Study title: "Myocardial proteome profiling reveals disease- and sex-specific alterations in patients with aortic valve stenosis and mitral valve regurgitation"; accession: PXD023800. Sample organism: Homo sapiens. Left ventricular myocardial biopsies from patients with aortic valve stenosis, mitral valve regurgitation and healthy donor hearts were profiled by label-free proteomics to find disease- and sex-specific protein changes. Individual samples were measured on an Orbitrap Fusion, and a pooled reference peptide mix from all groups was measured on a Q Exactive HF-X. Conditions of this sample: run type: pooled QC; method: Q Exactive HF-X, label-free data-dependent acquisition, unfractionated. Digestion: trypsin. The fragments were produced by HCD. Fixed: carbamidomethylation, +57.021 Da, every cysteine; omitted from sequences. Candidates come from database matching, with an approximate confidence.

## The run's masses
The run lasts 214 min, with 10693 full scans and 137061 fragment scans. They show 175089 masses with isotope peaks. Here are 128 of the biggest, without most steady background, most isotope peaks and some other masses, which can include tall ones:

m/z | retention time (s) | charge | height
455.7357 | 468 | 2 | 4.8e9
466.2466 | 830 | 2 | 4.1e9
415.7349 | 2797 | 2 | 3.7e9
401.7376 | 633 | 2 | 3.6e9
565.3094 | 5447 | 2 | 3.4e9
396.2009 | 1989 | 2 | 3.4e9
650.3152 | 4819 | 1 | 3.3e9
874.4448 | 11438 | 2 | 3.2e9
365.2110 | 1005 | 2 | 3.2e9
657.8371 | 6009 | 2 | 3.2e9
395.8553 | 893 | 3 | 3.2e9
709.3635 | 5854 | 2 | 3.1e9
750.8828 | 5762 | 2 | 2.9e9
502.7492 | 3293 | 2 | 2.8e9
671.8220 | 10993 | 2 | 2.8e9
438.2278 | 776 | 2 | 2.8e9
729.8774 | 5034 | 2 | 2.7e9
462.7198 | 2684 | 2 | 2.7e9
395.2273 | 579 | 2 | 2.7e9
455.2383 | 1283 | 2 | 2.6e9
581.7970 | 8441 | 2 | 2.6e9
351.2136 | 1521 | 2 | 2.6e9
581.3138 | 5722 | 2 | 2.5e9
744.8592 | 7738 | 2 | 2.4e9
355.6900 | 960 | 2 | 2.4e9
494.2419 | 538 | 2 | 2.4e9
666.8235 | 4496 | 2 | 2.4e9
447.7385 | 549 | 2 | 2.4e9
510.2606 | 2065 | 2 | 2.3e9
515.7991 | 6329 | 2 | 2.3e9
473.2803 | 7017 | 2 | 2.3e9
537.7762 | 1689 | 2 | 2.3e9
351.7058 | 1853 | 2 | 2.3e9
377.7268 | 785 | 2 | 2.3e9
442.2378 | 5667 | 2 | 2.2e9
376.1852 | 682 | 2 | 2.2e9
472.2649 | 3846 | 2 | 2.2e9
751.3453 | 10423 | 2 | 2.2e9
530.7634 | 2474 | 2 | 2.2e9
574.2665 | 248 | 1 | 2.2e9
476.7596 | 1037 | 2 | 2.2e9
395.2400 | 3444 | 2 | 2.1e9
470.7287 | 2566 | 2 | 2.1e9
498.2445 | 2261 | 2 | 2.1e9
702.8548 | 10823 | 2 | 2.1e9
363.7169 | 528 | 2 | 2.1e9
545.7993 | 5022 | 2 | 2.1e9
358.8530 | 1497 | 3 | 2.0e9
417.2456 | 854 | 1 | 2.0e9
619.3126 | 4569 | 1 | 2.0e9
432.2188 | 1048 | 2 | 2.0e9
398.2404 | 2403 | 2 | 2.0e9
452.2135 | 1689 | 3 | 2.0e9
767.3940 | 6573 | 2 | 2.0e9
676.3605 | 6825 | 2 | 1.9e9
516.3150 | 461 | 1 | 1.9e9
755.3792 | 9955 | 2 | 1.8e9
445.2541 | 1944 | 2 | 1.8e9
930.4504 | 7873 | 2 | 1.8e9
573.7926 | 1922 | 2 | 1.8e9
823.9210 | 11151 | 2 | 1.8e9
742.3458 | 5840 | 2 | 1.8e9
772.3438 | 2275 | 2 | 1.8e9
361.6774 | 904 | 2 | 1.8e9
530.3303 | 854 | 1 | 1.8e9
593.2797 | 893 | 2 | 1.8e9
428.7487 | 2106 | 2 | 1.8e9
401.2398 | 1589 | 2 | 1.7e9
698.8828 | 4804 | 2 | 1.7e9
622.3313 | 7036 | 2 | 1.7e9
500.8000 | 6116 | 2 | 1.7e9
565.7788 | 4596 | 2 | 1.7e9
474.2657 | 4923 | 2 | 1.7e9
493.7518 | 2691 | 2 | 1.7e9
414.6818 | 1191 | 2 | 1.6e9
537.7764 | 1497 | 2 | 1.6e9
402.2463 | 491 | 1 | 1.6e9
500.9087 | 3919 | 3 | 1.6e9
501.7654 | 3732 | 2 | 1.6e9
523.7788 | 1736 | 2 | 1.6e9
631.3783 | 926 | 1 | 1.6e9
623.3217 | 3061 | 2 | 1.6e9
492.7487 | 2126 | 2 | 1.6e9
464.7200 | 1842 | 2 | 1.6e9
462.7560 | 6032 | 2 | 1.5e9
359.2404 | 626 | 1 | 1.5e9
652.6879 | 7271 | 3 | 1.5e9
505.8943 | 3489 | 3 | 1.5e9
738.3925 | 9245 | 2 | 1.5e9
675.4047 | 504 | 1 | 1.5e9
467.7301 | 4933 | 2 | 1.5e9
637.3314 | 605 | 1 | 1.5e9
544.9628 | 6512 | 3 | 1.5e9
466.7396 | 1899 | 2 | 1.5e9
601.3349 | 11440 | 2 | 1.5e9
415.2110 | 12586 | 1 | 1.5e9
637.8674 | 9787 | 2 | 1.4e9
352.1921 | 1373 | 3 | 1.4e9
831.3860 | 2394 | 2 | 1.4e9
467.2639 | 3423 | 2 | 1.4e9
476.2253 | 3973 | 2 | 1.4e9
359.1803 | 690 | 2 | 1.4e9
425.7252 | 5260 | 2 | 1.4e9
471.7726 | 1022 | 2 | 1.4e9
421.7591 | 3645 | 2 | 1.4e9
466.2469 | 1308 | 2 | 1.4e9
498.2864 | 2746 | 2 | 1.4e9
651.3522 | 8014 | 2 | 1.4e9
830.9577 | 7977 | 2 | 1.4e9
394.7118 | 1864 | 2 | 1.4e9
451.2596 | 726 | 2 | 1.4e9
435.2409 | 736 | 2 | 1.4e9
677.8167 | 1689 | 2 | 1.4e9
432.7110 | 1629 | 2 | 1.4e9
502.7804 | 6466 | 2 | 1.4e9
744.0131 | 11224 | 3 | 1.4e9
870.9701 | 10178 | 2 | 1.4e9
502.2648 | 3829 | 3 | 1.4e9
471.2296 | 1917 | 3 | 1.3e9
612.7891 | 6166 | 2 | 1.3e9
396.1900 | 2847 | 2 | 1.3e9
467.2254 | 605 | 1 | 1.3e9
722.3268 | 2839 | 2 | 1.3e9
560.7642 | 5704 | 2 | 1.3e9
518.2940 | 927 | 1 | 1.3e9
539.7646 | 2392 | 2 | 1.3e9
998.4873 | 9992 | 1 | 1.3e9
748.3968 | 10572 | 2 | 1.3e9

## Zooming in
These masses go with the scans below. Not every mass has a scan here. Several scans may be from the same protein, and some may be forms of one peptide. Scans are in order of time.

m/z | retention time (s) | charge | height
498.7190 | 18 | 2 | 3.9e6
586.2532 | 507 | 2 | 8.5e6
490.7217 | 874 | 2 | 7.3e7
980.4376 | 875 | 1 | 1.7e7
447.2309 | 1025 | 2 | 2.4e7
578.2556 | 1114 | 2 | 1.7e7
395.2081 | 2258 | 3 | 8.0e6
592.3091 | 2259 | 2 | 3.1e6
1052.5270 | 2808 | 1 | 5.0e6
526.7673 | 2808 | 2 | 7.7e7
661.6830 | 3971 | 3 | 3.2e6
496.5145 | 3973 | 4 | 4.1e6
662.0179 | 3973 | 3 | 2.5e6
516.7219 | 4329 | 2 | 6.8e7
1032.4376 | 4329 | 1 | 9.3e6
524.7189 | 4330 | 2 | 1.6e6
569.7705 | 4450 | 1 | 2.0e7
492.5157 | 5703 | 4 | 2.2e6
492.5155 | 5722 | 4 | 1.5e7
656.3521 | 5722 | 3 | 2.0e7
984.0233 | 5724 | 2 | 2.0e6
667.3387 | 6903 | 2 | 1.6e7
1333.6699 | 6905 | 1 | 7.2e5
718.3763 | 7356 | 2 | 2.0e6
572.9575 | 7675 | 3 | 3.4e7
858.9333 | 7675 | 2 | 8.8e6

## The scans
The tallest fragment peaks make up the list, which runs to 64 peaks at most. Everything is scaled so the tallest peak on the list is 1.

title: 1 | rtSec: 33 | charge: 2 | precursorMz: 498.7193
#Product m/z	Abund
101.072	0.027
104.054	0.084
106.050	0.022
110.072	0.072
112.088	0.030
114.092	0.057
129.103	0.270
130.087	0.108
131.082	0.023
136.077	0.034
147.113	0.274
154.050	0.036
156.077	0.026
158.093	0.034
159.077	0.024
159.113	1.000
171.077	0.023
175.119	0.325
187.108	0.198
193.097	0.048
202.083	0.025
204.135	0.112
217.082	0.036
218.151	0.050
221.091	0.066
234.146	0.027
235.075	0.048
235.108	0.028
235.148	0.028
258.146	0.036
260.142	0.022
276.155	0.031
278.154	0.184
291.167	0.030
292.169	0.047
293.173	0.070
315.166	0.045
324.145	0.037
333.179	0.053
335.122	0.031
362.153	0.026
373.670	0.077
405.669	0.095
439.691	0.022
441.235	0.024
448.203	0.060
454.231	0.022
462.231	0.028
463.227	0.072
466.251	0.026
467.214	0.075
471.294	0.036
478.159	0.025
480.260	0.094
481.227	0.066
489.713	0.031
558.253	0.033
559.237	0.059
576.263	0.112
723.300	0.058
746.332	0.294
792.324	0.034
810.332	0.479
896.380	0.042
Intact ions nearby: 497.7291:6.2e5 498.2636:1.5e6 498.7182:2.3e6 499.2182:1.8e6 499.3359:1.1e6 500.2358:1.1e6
Interpreted peaks: {"y_1": 147.113, "y_2": 204.135, "y_3": 333.179, "y_4": 448.203, "y_5": 576.263, "y_6": 723.300, "y_6^2+": 362.153, "y_7": 810.332, "y_7^2+": 405.669, "b_2": 187.108, "y_1-H2O": 129.103, "y_1-NH3": 130.087, "y_3-H2O": 315.166, "y_5-H2O": 558.253, "y_5-NH3": 559.237, "y_7-CH4SO": 746.332, "y_7-H2O": 792.324, "y_7-CH4SO^2+": 373.670, "a_2": 159.113, "precursor-H2O^2+": 489.713, "internal SM[Oxidation]": 235.075, "internal SM[Oxidation]QD": 478.159, "imm Q": 101.072, "imm M": 104.054}
Possible sequences:
1. SVSM[Oxidation]QDEGK, probability 99%
Protein: Titin (TTN, Q8WZ42)

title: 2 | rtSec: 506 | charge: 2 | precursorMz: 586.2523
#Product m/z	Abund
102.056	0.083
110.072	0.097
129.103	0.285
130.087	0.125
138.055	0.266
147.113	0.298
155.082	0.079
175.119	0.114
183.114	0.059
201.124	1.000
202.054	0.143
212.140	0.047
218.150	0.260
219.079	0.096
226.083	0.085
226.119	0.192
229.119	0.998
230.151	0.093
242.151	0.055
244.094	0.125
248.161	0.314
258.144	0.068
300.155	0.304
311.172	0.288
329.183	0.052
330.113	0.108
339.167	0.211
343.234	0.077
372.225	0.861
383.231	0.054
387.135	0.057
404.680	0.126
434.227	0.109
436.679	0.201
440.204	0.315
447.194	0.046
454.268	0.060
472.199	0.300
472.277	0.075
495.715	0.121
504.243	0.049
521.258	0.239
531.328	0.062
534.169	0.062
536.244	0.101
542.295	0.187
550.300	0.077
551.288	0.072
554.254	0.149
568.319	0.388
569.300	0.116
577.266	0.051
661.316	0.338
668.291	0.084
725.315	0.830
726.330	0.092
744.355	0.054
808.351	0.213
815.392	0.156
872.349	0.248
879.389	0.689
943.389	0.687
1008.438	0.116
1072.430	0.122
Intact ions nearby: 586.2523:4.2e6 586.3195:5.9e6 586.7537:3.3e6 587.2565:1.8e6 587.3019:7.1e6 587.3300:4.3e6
Interpreted peaks: {"y_1": 147.113, "y_2": 218.150, "y_4": 434.227, "y_5": 521.258, "y_6": 668.291, "y_7": 725.315, "y_8": 872.349, "y_8^2+": 436.679, "y_9": 943.389, "y_9^2+": 472.199, "y_10": 1072.430, "b_2": 229.119, "b_3": 300.155, "b_4": 447.194, "y_1-H2O": 129.103, "y_1-NH3": 130.087, "y_3-H2O": 329.183, "y_7-CH4SO": 661.316, "y_8-CH4SO": 808.351, "y_8-CH4SO^2+": 404.680, "y_9-CH4SO": 879.389, "y_10-CH4SO": 1008.438, "a_2": 201.124, "precursor-CH4SO^2+": 554.254, "internal AM[Oxidation]": 219.079, "imm E": 102.056}
Possible sequences:
1. VEAM[Oxidation]GM[Oxidation]SSEAK, probability 99%
Protein: Titin (TTN, Q8WZ42)

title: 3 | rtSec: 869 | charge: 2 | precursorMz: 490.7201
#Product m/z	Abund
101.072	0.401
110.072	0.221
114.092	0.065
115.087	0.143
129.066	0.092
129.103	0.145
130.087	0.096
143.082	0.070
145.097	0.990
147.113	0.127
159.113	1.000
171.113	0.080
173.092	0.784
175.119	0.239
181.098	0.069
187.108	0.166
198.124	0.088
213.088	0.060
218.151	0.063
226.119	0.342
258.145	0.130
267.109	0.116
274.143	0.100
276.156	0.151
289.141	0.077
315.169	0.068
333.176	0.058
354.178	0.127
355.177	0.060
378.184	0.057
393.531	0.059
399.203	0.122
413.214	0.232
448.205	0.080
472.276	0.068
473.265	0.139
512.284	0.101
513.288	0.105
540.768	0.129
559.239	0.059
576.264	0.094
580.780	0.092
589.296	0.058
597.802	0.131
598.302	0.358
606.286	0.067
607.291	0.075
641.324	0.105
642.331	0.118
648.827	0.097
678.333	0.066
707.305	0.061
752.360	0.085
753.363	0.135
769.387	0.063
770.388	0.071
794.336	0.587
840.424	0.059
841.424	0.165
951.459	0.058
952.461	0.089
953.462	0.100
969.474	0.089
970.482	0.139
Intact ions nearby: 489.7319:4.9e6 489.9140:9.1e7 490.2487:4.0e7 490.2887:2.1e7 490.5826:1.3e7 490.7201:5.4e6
Against scan 1, this peptide measures about 16.00 Da lighter. Recurring here: that scan's b_2, y_1, y_3, y_4 and y_5. Shifted by that mass: that scan's y_6 to 707.305, y_7 to 794.336.
Interpreted peaks: {"y_1": 147.113, "y_3": 333.176, "y_4": 448.205, "y_5": 576.264, "y_6": 707.305, "y_7": 794.336, "b_2": 187.108, "b_3": 274.143, "y_1-H2O": 129.103, "y_1-NH3": 130.087, "y_3-H2O": 315.169, "y_5-NH3": 559.239, "a_2": 159.113, "imm Q": 101.072}
Possible sequences:
1. SVSMQDEGK, probability 98%
Protein: Titin (TTN, Q8WZ42)
Probable second peptide in the scan: TATPQQAQEVHEK [z=3] - b_2 173.092, y_2 276.156, y_3 413.214, y_4 512.284, y_5 641.324, y_6 769.387, y_7 840.424

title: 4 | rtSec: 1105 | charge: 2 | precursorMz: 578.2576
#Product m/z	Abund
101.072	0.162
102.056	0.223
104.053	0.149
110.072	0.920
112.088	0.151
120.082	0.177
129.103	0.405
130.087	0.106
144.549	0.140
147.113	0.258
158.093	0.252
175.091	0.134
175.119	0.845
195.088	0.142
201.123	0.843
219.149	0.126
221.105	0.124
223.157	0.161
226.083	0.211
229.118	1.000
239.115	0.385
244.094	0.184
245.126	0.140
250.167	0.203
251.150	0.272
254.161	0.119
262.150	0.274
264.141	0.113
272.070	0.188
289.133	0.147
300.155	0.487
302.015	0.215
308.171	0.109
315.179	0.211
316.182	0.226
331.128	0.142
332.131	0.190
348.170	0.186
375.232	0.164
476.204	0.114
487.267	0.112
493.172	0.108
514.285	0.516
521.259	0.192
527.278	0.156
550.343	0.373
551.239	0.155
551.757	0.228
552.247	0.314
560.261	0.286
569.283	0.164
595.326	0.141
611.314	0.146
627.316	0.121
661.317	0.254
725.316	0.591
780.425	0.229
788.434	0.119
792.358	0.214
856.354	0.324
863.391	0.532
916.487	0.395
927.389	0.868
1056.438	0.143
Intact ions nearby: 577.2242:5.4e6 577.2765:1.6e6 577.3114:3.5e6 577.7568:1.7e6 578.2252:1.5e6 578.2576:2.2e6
Against scan 2, this peptide measures about 15.99 Da lighter. Recurring here: that scan's b_2, b_3, y_1, y_5 and y_7. Moved by the same mass: that scan's y_8 to 856.354, y_9 to 927.389, y_10 to 1056.438.
Interpreted peaks: {"y_1": 147.113, "y_5": 521.259, "y_7": 725.316, "y_8": 856.354, "y_9": 927.389, "y_10": 1056.438, "b_2": 229.118, "b_3": 300.155, "y_1-H2O": 129.103, "y_1-NH3": 130.087, "y_7-CH4SO": 661.317, "y_8-CH4SO": 792.358, "y_9-CH4SO": 863.391, "a_2": 201.123, "imm E": 102.056, "imm M": 104.053}
Possible sequences:
1. VEAMGM[Oxidation]SSEAK, probability 99%
Protein: Titin (TTN, Q8WZ42)

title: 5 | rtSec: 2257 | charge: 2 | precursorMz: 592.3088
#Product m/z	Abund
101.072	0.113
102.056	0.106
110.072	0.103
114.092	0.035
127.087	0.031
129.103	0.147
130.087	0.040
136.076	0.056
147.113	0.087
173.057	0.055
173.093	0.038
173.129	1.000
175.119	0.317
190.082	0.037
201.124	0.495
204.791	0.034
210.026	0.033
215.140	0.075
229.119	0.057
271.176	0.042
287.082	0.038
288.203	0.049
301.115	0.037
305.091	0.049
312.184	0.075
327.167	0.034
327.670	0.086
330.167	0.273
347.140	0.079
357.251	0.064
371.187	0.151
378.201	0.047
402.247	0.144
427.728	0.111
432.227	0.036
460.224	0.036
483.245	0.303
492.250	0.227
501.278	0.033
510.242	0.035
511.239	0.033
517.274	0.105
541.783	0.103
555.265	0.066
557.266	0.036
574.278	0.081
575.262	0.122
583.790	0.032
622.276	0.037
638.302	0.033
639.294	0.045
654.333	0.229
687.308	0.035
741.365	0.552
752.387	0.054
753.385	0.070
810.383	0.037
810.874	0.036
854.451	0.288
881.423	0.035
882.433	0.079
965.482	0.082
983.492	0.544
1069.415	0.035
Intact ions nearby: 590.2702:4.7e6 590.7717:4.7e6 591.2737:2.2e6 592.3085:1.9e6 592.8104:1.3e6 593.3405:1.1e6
Interpreted peaks: {"y_1": 175.119, "y_2": 288.203, "y_3": 402.247, "y_4": 517.274, "y_5": 654.333, "y_5^2+": 327.670, "y_6": 741.365, "y_6^2+": 371.187, "y_7": 854.451, "y_7^2+": 427.728, "y_8": 983.492, "y_8^2+": 492.250, "y_9^2+": 541.783, "b_2": 201.124, "b_3": 330.167, "y_2-NH3": 271.176, "y_8-H2O": 965.482, "y_8-H2O^2+": 483.245, "a_2": 173.129, "precursor-NH3^2+": 583.790, "internal VE": 229.119, "imm E": 102.056, "imm H": 110.072}
Possible sequences:
1. TVELSHDNIR, probability 99%
Protein: Titin (TTN, Q8WZ42)

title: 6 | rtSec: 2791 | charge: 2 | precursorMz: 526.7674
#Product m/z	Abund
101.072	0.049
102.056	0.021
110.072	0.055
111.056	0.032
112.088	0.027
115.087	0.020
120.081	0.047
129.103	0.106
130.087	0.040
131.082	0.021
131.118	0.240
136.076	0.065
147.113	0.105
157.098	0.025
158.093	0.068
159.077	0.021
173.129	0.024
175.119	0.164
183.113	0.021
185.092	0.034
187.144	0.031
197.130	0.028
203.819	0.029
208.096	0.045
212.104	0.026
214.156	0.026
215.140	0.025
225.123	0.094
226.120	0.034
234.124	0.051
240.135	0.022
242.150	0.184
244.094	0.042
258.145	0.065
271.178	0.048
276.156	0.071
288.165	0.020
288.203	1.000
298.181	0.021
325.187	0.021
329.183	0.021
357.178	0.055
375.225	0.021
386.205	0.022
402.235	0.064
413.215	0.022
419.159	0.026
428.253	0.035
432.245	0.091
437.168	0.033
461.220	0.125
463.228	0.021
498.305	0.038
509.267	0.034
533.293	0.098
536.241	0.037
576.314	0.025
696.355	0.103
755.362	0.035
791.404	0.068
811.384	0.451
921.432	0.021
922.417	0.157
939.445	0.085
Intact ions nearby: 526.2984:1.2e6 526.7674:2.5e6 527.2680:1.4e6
Interpreted peaks: {"y_1": 147.113, "y_2": 276.156, "y_3": 375.225, "y_4": 432.245, "y_5": 533.293, "y_6": 696.355, "y_7": 811.384, "y_8": 939.445, "b_2": 242.150, "b_3": 357.178, "y_1-H2O": 129.103, "y_1-NH3": 130.087, "y_2-H2O": 258.145, "y_8-H2O": 921.432, "y_8-NH3": 922.417, "y_8-H2O^2+": 461.220, "b_2-NH3": 225.123, "a_2": 214.156, "a_3": 329.183, "internal DYTG": 437.168, "imm Q": 101.072, "imm E": 102.056, "imm Y": 136.076}
Possible sequences:
1. LQDYTGVEK, probability 99%
Protein: Titin (TTN, Q8WZ42)

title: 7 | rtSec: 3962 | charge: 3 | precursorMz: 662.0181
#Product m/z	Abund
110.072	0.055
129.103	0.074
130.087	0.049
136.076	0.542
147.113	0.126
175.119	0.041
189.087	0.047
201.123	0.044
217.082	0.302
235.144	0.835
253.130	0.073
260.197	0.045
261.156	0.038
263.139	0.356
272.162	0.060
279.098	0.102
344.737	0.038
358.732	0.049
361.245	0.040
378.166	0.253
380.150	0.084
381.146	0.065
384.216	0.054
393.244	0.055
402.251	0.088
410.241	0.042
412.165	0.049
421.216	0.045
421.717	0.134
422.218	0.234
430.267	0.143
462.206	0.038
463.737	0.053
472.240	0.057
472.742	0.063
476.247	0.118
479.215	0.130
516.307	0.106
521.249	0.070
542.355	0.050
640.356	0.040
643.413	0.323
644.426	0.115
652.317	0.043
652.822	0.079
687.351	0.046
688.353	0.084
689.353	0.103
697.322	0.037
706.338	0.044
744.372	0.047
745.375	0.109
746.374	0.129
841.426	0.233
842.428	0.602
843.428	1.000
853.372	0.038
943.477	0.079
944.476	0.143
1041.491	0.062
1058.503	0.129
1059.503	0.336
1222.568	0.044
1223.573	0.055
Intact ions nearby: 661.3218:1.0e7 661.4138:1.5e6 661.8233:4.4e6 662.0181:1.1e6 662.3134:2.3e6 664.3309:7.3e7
Interpreted peaks: {"y_1": 175.119, "y_4": 476.247, "y_6": 706.338, "y_7": 853.372, "b_6^2+": 358.732, "b_7^2+": 402.251, "b_9^2+": 516.307, "b_7-H2O^2+": 393.244, "precursor-CH4SO^3+": 640.356, "imm H": 110.072}
Possible sequences:
1. LVRPLHSVEVM[Oxidation]ETETAR isolated at M+1, probability 80%
Protein: Titin (TTN, Q8WZ42), if the peptide is right

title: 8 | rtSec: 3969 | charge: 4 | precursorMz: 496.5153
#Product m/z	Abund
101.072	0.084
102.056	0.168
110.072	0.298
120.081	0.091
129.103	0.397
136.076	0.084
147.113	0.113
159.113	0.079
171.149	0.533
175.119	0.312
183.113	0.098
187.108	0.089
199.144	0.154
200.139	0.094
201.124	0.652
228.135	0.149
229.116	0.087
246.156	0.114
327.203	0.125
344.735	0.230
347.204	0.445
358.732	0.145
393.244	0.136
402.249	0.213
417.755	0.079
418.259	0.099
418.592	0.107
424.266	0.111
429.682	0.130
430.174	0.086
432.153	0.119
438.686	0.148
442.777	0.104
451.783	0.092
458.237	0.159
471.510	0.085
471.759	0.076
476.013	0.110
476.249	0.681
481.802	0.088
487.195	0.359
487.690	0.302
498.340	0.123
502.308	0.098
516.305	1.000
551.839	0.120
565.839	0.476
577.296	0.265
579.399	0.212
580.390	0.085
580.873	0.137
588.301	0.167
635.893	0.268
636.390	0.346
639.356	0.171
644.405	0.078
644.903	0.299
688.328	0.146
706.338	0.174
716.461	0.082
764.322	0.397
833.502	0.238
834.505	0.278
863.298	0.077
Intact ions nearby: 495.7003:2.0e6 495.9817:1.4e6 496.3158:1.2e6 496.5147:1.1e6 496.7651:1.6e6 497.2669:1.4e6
Interpreted peaks: {"y_1": 175.119, "y_2": 246.156, "y_3": 347.204, "y_4": 476.249, "y_5": 577.296, "y_6": 706.338, "b_5": 579.399, "b_6": 716.461, "b_6^2+": 358.732, "b_7^2+": 402.249, "b_8^2+": 451.783, "b_9^2+": 516.305, "b_10^2+": 565.839, "b_11^2+": 639.356, "y_4-H2O": 458.237, "y_6-H2O": 688.328, "b_7-H2O^2+": 393.244, "b_8-H2O^2+": 442.777, "internal SV-CO": 159.113, "internal SV": 187.108, "imm E": 102.056, "imm H": 110.072}
Possible sequences:
1. LVRPLHSVEVM[Oxidation]ETETAR, probability 99%
Protein: Titin (TTN, Q8WZ42)

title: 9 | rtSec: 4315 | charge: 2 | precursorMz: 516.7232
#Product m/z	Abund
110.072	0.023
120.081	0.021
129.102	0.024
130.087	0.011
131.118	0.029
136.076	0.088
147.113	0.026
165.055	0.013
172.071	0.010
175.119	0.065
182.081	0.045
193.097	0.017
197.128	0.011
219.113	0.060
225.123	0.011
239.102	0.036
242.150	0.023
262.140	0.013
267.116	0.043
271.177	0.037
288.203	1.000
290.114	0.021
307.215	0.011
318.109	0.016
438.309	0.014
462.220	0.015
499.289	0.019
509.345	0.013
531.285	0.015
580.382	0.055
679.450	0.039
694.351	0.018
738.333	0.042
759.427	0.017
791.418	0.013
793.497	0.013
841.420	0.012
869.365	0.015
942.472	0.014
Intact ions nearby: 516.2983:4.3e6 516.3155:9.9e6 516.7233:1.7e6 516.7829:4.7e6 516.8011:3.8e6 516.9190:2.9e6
Interpreted peaks: {"y_1": 147.113, "y_2": 262.140, "y_4": 462.220, "y_6": 738.333, "y_7": 869.365, "y_1-H2O": 129.102, "y_1-NH3": 130.087, "a_2": 267.116, "imm F": 120.081, "imm Y": 136.076}
Possible sequences:
1. YMFEAEDK, probability 90%
Protein: Titin (TTN, Q8WZ42)

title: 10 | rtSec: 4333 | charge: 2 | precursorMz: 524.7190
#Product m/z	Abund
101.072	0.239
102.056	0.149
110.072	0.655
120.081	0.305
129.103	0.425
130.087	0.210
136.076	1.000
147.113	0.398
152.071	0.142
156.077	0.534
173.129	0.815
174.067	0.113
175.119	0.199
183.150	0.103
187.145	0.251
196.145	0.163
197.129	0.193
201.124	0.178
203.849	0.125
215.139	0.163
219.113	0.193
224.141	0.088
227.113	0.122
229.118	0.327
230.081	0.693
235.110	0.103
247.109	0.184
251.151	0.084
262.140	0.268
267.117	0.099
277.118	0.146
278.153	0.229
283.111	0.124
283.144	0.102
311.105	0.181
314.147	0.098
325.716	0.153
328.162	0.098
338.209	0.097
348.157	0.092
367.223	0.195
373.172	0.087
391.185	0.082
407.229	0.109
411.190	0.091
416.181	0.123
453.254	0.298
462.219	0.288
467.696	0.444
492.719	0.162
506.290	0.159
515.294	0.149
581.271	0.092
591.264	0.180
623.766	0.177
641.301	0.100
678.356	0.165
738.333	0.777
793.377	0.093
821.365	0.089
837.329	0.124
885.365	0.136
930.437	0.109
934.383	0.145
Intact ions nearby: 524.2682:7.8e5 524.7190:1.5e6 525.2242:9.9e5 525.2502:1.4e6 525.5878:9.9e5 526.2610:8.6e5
Relative to scan 9, the neutral mass is about 15.99 Da heavier. Recurring here: that scan's y_1, y_2, y_4 and y_6. Shifted by that mass: that scan's y_7 to 885.365.
Interpreted peaks: {"y_1": 147.113, "y_2": 262.140, "y_3": 391.185, "y_4": 462.219, "y_5": 591.264, "y_6": 738.333, "y_7": 885.365, "b_2": 311.105, "y_1-H2O": 129.103, "y_1-NH3": 130.087, "y_3-H2O": 373.172, "y_7-CH4SO": 821.365, "b_2-CH4SO": 247.109, "a_2": 283.111, "precursor-CH4SO^2+": 492.719, "internal FEA": 348.157, "imm E": 102.056, "imm F": 120.081, "imm Y": 136.076}
Possible sequences:
1. YM[Oxidation]FEAEDK, probability 99%
Protein: Titin (TTN, Q8WZ42)

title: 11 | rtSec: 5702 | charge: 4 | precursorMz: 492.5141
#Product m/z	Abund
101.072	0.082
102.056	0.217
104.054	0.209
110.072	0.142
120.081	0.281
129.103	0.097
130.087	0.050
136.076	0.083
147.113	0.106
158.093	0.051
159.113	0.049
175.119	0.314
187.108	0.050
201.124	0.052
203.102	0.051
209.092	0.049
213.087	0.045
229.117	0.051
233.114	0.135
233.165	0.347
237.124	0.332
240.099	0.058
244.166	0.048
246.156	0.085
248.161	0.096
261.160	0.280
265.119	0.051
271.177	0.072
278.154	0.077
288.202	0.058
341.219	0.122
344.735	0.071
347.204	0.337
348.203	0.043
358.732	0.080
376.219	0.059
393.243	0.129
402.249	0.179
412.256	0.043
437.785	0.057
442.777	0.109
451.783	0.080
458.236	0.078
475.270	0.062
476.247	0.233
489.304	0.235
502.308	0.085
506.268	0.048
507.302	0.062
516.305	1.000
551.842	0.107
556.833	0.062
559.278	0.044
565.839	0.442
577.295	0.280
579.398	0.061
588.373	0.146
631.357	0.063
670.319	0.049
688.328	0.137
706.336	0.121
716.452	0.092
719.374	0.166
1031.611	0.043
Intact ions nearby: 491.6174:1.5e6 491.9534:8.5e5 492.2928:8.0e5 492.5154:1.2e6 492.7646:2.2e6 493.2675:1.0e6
Against scan 8, the neutral mass is about 16.00 Da lighter. Shared peaks include that scan's b_9^2+, b_10^2+, y_1, y_2, y_3, y_4, y_5 and y_6. Moved by the same mass, divided by the ion's charge: scan 8's b_11^2+ to 631.357.
Interpreted peaks: {"y_1": 175.119, "y_2": 246.156, "y_3": 347.204, "y_4": 476.247, "y_5": 577.295, "y_6": 706.336, "b_5": 579.398, "b_6": 716.452, "b_6^2+": 358.732, "b_7^2+": 402.249, "b_8^2+": 451.783, "b_9": 1031.611, "b_9^2+": 516.305, "b_10^2+": 565.839, "b_11^2+": 631.357, "y_1-NH3": 158.093, "y_4-H2O": 458.236, "y_6-H2O": 688.328, "b_7-H2O^2+": 393.243, "b_8-H2O^2+": 442.777, "b_9-H2O^2+": 507.302, "b_10-H2O^2+": 556.833, "internal SV-CO": 159.113, "internal SV": 187.108, "internal VE-CO": 201.124, "internal VE": 229.117, "internal PLH": 348.203, "imm E": 102.056, "imm M": 104.054, "imm H": 110.072}
Possible sequences:
1. LVRPLHSVEVMETETAR, probability 99%
Protein: Titin (TTN, Q8WZ42)

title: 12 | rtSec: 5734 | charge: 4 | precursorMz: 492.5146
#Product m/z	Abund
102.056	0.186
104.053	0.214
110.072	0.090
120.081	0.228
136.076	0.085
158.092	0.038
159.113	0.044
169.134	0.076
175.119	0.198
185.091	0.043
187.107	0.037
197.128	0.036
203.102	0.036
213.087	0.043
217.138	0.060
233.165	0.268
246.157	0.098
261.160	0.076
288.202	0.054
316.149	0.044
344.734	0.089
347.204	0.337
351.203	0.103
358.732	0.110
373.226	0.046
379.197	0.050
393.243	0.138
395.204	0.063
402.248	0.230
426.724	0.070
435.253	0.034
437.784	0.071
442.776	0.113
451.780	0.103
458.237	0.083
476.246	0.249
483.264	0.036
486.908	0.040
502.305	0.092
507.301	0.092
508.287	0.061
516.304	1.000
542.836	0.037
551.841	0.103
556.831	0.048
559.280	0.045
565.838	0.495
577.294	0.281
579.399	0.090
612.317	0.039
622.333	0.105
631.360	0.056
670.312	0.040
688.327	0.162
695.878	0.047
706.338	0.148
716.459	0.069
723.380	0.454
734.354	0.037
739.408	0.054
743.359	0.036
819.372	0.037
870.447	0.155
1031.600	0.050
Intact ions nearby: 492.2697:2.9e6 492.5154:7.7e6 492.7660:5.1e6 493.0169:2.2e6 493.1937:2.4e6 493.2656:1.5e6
The same precursor as scan 11. The peaks in common include that scan's b_10^2+, b_11^2+, y_1, y_2, y_3, y_4, y_5 and y_6.
Interpreted peaks: {"y_1": 175.119, "y_2": 246.157, "y_3": 347.204, "y_4": 476.246, "y_5": 577.294, "y_6": 706.338, "b_5": 579.399, "b_6": 716.459, "b_6^2+": 358.732, "b_7^2+": 402.248, "b_8^2+": 451.780, "b_9": 1031.600, "b_9^2+": 516.304, "b_10^2+": 565.838, "b_11^2+": 631.360, "b_12^2+": 695.878, "y_1-NH3": 158.092, "y_4-H2O": 458.237, "y_5-H2O": 559.280, "y_6-H2O": 688.327, "y_7-H2O": 819.372, "b_7-H2O^2+": 393.243, "b_8-H2O^2+": 442.776, "b_9-H2O^2+": 507.301, "b_10-H2O^2+": 556.831, "internal SV-CO": 159.113, "internal SV": 187.107, "internal SVE": 316.149, "imm E": 102.056, "imm M": 104.053, "imm H": 110.072}
Possible sequences:
1. LVRPLHSVEVMETETAR, probability 99%
Protein: Titin (TTN, Q8WZ42)
Probable second peptide in the scan: IFTNLYGR [z=2] - b_2 261.160, y_3 395.204, y_4 508.287, y_5 622.333, y_6 723.380, y_7 870.447

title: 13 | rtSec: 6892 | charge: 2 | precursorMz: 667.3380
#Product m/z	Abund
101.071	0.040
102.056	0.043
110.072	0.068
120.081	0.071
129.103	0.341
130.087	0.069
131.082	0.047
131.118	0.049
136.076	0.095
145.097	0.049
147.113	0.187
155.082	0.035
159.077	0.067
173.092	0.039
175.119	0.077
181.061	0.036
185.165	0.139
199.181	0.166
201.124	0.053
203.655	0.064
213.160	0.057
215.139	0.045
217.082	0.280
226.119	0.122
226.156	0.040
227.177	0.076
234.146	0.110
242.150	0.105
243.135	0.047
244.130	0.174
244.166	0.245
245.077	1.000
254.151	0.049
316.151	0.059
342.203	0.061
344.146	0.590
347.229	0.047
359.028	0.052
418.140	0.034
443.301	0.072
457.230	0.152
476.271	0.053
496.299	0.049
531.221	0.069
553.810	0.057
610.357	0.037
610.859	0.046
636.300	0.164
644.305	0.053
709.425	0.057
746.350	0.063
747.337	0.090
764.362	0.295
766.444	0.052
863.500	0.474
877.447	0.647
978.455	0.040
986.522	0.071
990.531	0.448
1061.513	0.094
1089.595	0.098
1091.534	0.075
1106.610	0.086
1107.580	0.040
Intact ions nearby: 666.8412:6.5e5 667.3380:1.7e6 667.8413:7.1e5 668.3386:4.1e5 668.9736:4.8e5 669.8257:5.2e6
Interpreted peaks: {"y_1": 147.113, "y_2": 234.146, "y_3": 347.229, "y_4": 476.271, "y_5": 636.300, "y_6": 764.362, "y_7": 877.447, "y_8": 990.531, "y_9": 1089.595, "b_2": 245.077, "b_3": 344.146, "b_4": 457.230, "y_1-H2O": 129.103, "y_1-NH3": 130.087, "y_6-H2O": 746.350, "y_6-NH3": 747.337, "a_2": 217.082, "a_3": 316.151, "internal VI-CO": 185.165, "internal IL-CO": 199.181, "internal IS": 201.124, "internal VI": 213.160, "internal EI-CO": 215.139, "internal IL": 227.177, "internal LQ": 242.150, "internal EI": 243.135, "internal EVI": 342.203, "internal QCE": 418.140, "internal LQCE": 531.221, "imm Q": 101.071, "imm E": 102.056}
Possible sequences:
1. DEVILQCEISK, probability 99%
Protein: Titin (TTN, Q8WZ42)

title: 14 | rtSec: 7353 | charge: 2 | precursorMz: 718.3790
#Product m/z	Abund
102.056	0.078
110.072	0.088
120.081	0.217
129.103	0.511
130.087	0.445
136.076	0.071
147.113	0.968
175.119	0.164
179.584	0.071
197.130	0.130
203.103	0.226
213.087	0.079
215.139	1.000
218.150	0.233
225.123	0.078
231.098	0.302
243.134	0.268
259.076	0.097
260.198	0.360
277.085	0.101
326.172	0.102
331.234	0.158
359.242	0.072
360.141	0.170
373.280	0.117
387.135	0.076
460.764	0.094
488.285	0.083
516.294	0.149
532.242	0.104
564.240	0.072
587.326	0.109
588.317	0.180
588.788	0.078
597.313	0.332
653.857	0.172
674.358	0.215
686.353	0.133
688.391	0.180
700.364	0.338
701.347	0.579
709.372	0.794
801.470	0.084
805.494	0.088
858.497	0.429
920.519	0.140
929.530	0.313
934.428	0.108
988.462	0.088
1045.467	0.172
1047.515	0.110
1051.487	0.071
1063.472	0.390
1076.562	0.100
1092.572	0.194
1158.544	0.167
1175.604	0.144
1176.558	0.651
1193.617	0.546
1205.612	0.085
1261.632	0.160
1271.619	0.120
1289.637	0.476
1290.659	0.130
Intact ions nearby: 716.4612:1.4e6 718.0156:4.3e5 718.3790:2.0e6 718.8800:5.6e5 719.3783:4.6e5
Interpreted peaks: {"y_1": 147.113, "y_2": 260.198, "y_3": 373.280, "y_6": 805.494, "y_7": 920.519, "y_7^2+": 460.764, "y_9": 1092.572, "y_10": 1193.617, "y_10^2+": 597.313, "y_11^2+": 653.857, "b_2": 243.134, "b_8": 934.428, "b_9": 1063.472, "b_9^2+": 532.242, "b_10": 1176.558, "b_11": 1289.637, "y_1-H2O": 129.103, "y_1-NH3": 130.087, "y_10-H2O": 1175.604, "b_2-H2O": 225.123, "b_3-H2O": 326.172, "b_9-H2O": 1045.467, "b_10-H2O": 1158.544, "b_11-H2O": 1271.619, "a_1": 102.056, "a_2": 215.139, "precursor-H2O^2+": 709.372, "imm F": 120.081}
Possible sequences:
1. EITGDDRFELIK, probability 99%
Protein: Titin (TTN, Q8WZ42)

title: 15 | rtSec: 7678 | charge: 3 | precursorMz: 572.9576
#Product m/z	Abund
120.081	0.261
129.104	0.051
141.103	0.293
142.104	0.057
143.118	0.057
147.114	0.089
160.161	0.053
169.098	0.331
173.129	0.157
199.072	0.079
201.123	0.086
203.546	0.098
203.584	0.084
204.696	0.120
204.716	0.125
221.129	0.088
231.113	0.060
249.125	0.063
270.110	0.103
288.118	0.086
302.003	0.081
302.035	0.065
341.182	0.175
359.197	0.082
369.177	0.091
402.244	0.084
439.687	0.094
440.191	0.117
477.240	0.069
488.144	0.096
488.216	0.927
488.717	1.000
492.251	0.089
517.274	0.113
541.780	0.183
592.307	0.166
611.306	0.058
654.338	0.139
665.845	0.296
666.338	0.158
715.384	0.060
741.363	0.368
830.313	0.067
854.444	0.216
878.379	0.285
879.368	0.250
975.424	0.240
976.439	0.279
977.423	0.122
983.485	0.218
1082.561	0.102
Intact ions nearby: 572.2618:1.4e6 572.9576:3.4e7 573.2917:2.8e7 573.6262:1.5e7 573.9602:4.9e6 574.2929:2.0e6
Relative to scan 5, the neutral mass is about 533.25 Da heavier. Recurring here: that scan's y_3, y_4, y_5, y_6, y_7, y_8, y_8^2+ and y_9^2+.
Interpreted peaks: {"y_3": 402.244, "y_4": 517.274, "y_5": 654.338, "y_6": 741.363, "y_7": 854.444, "y_8": 983.485, "y_8^2+": 492.251, "y_9": 1082.561, "y_9^2+": 541.780, "y_10^2+": 592.307, "y_11^2+": 665.845, "y_12^2+": 715.384, "b_3": 288.118, "b_2-H2O": 199.072, "b_3-H2O": 270.110, "b_4-H2O": 369.177, "imm F": 120.081}
Possible sequences:
1. ESAVFTVELSHDNIR, probability 99%
Protein: Titin (TTN, Q8WZ42)

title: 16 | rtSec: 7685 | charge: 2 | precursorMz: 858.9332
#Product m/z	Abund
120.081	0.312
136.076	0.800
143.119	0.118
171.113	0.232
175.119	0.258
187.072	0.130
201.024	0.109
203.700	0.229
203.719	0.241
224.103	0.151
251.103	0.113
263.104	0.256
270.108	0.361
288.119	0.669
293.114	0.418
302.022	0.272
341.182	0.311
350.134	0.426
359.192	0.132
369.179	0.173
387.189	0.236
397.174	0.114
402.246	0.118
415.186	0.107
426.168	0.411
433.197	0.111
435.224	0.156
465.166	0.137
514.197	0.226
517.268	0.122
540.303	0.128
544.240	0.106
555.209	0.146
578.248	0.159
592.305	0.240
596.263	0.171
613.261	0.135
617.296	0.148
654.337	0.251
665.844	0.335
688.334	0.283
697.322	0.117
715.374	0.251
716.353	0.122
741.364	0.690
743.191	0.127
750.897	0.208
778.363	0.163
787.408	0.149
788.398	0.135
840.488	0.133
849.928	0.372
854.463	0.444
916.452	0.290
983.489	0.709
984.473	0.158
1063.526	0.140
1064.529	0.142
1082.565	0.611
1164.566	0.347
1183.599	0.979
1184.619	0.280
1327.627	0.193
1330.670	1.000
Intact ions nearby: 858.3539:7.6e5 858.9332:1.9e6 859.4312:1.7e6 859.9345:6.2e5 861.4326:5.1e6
Same neutral mass as scan 15, in a different charge state and at about the same time. Shared peaks include scan 15's y_5, y_6, y_7, y_8, y_9, y_10^2+, y_11^2+ and y_12^2+.
Interpreted peaks: {"y_1": 175.119, "y_3": 402.246, "y_4": 517.268, "y_5": 654.337, "y_6": 741.364, "y_7": 854.463, "y_8": 983.489, "y_9": 1082.565, "y_10": 1183.599, "y_10^2+": 592.305, "y_11": 1330.670, "y_11^2+": 665.844, "y_12^2+": 715.374, "y_13^2+": 750.897, "b_3": 288.119, "b_4": 387.189, "b_10": 1063.526, "y_9-H2O": 1064.529, "b_3-H2O": 270.108, "b_4-H2O": 369.179, "b_6-H2O": 617.296, "b_7-H2O": 716.353, "a_4": 359.192, "precursor-H2O^2+": 849.928, "internal AV-CO": 143.119, "internal AV": 171.113, "imm F": 120.081}
Possible sequences:
1. ESAVFTVELSHDNIR, probability 99%
Protein: Titin (TTN, Q8WZ42)

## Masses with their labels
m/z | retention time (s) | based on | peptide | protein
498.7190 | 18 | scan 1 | SVSM[Oxidation]QDEGK | TTN
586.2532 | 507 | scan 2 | VEAM[Oxidation]GM[Oxidation]SSEAK | TTN
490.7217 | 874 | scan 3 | SVSMQDEGK | TTN
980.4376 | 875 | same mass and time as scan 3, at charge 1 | SVSMQDEGK | TTN
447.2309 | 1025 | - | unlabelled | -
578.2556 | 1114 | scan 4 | VEAMGM[Oxidation]SSEAK | TTN
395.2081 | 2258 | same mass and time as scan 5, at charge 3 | TVELSHDNIR | TTN
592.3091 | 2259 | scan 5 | TVELSHDNIR | TTN
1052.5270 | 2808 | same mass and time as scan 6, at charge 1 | LQDYTGVEK | TTN
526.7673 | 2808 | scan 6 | LQDYTGVEK | TTN
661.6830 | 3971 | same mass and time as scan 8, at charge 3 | LVRPLHSVEVM[Oxidation]ETETAR | TTN
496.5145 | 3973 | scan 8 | LVRPLHSVEVM[Oxidation]ETETAR | TTN
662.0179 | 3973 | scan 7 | LVRPLHSVEVM[Oxidation]ETETAR isolated at M+1 (uncertain) | TTN, if the peptide is right
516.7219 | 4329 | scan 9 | YMFEAEDK | TTN
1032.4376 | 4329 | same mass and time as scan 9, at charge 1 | YMFEAEDK | TTN
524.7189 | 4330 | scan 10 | YM[Oxidation]FEAEDK | TTN
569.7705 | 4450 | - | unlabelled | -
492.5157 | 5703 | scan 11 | LVRPLHSVEVMETETAR | TTN
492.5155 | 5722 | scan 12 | LVRPLHSVEVMETETAR | TTN
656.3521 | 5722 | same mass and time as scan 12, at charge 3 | LVRPLHSVEVMETETAR | TTN
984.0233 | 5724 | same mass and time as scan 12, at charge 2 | LVRPLHSVEVMETETAR | TTN
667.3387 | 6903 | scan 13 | DEVILQCEISK | TTN
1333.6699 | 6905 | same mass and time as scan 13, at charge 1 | DEVILQCEISK | TTN
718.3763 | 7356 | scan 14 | EITGDDRFELIK | TTN
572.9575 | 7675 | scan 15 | ESAVFTVELSHDNIR | TTN
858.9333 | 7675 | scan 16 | ESAVFTVELSHDNIR | TTN

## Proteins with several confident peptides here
- Scans 1, 2, 3, 4, 5, 6, 8, 9, 10, 11, 12, 13, 14, 15 and 16: 9 peptides of Titin (TTN, Q8WZ42). These scans cover residues 12805-12816, 12836-12843, 12871-12885, 12900-12908, 12927-12937, 12951-12970 and 13036-13052 of its 34350 residues. Scan 7 may belong here too.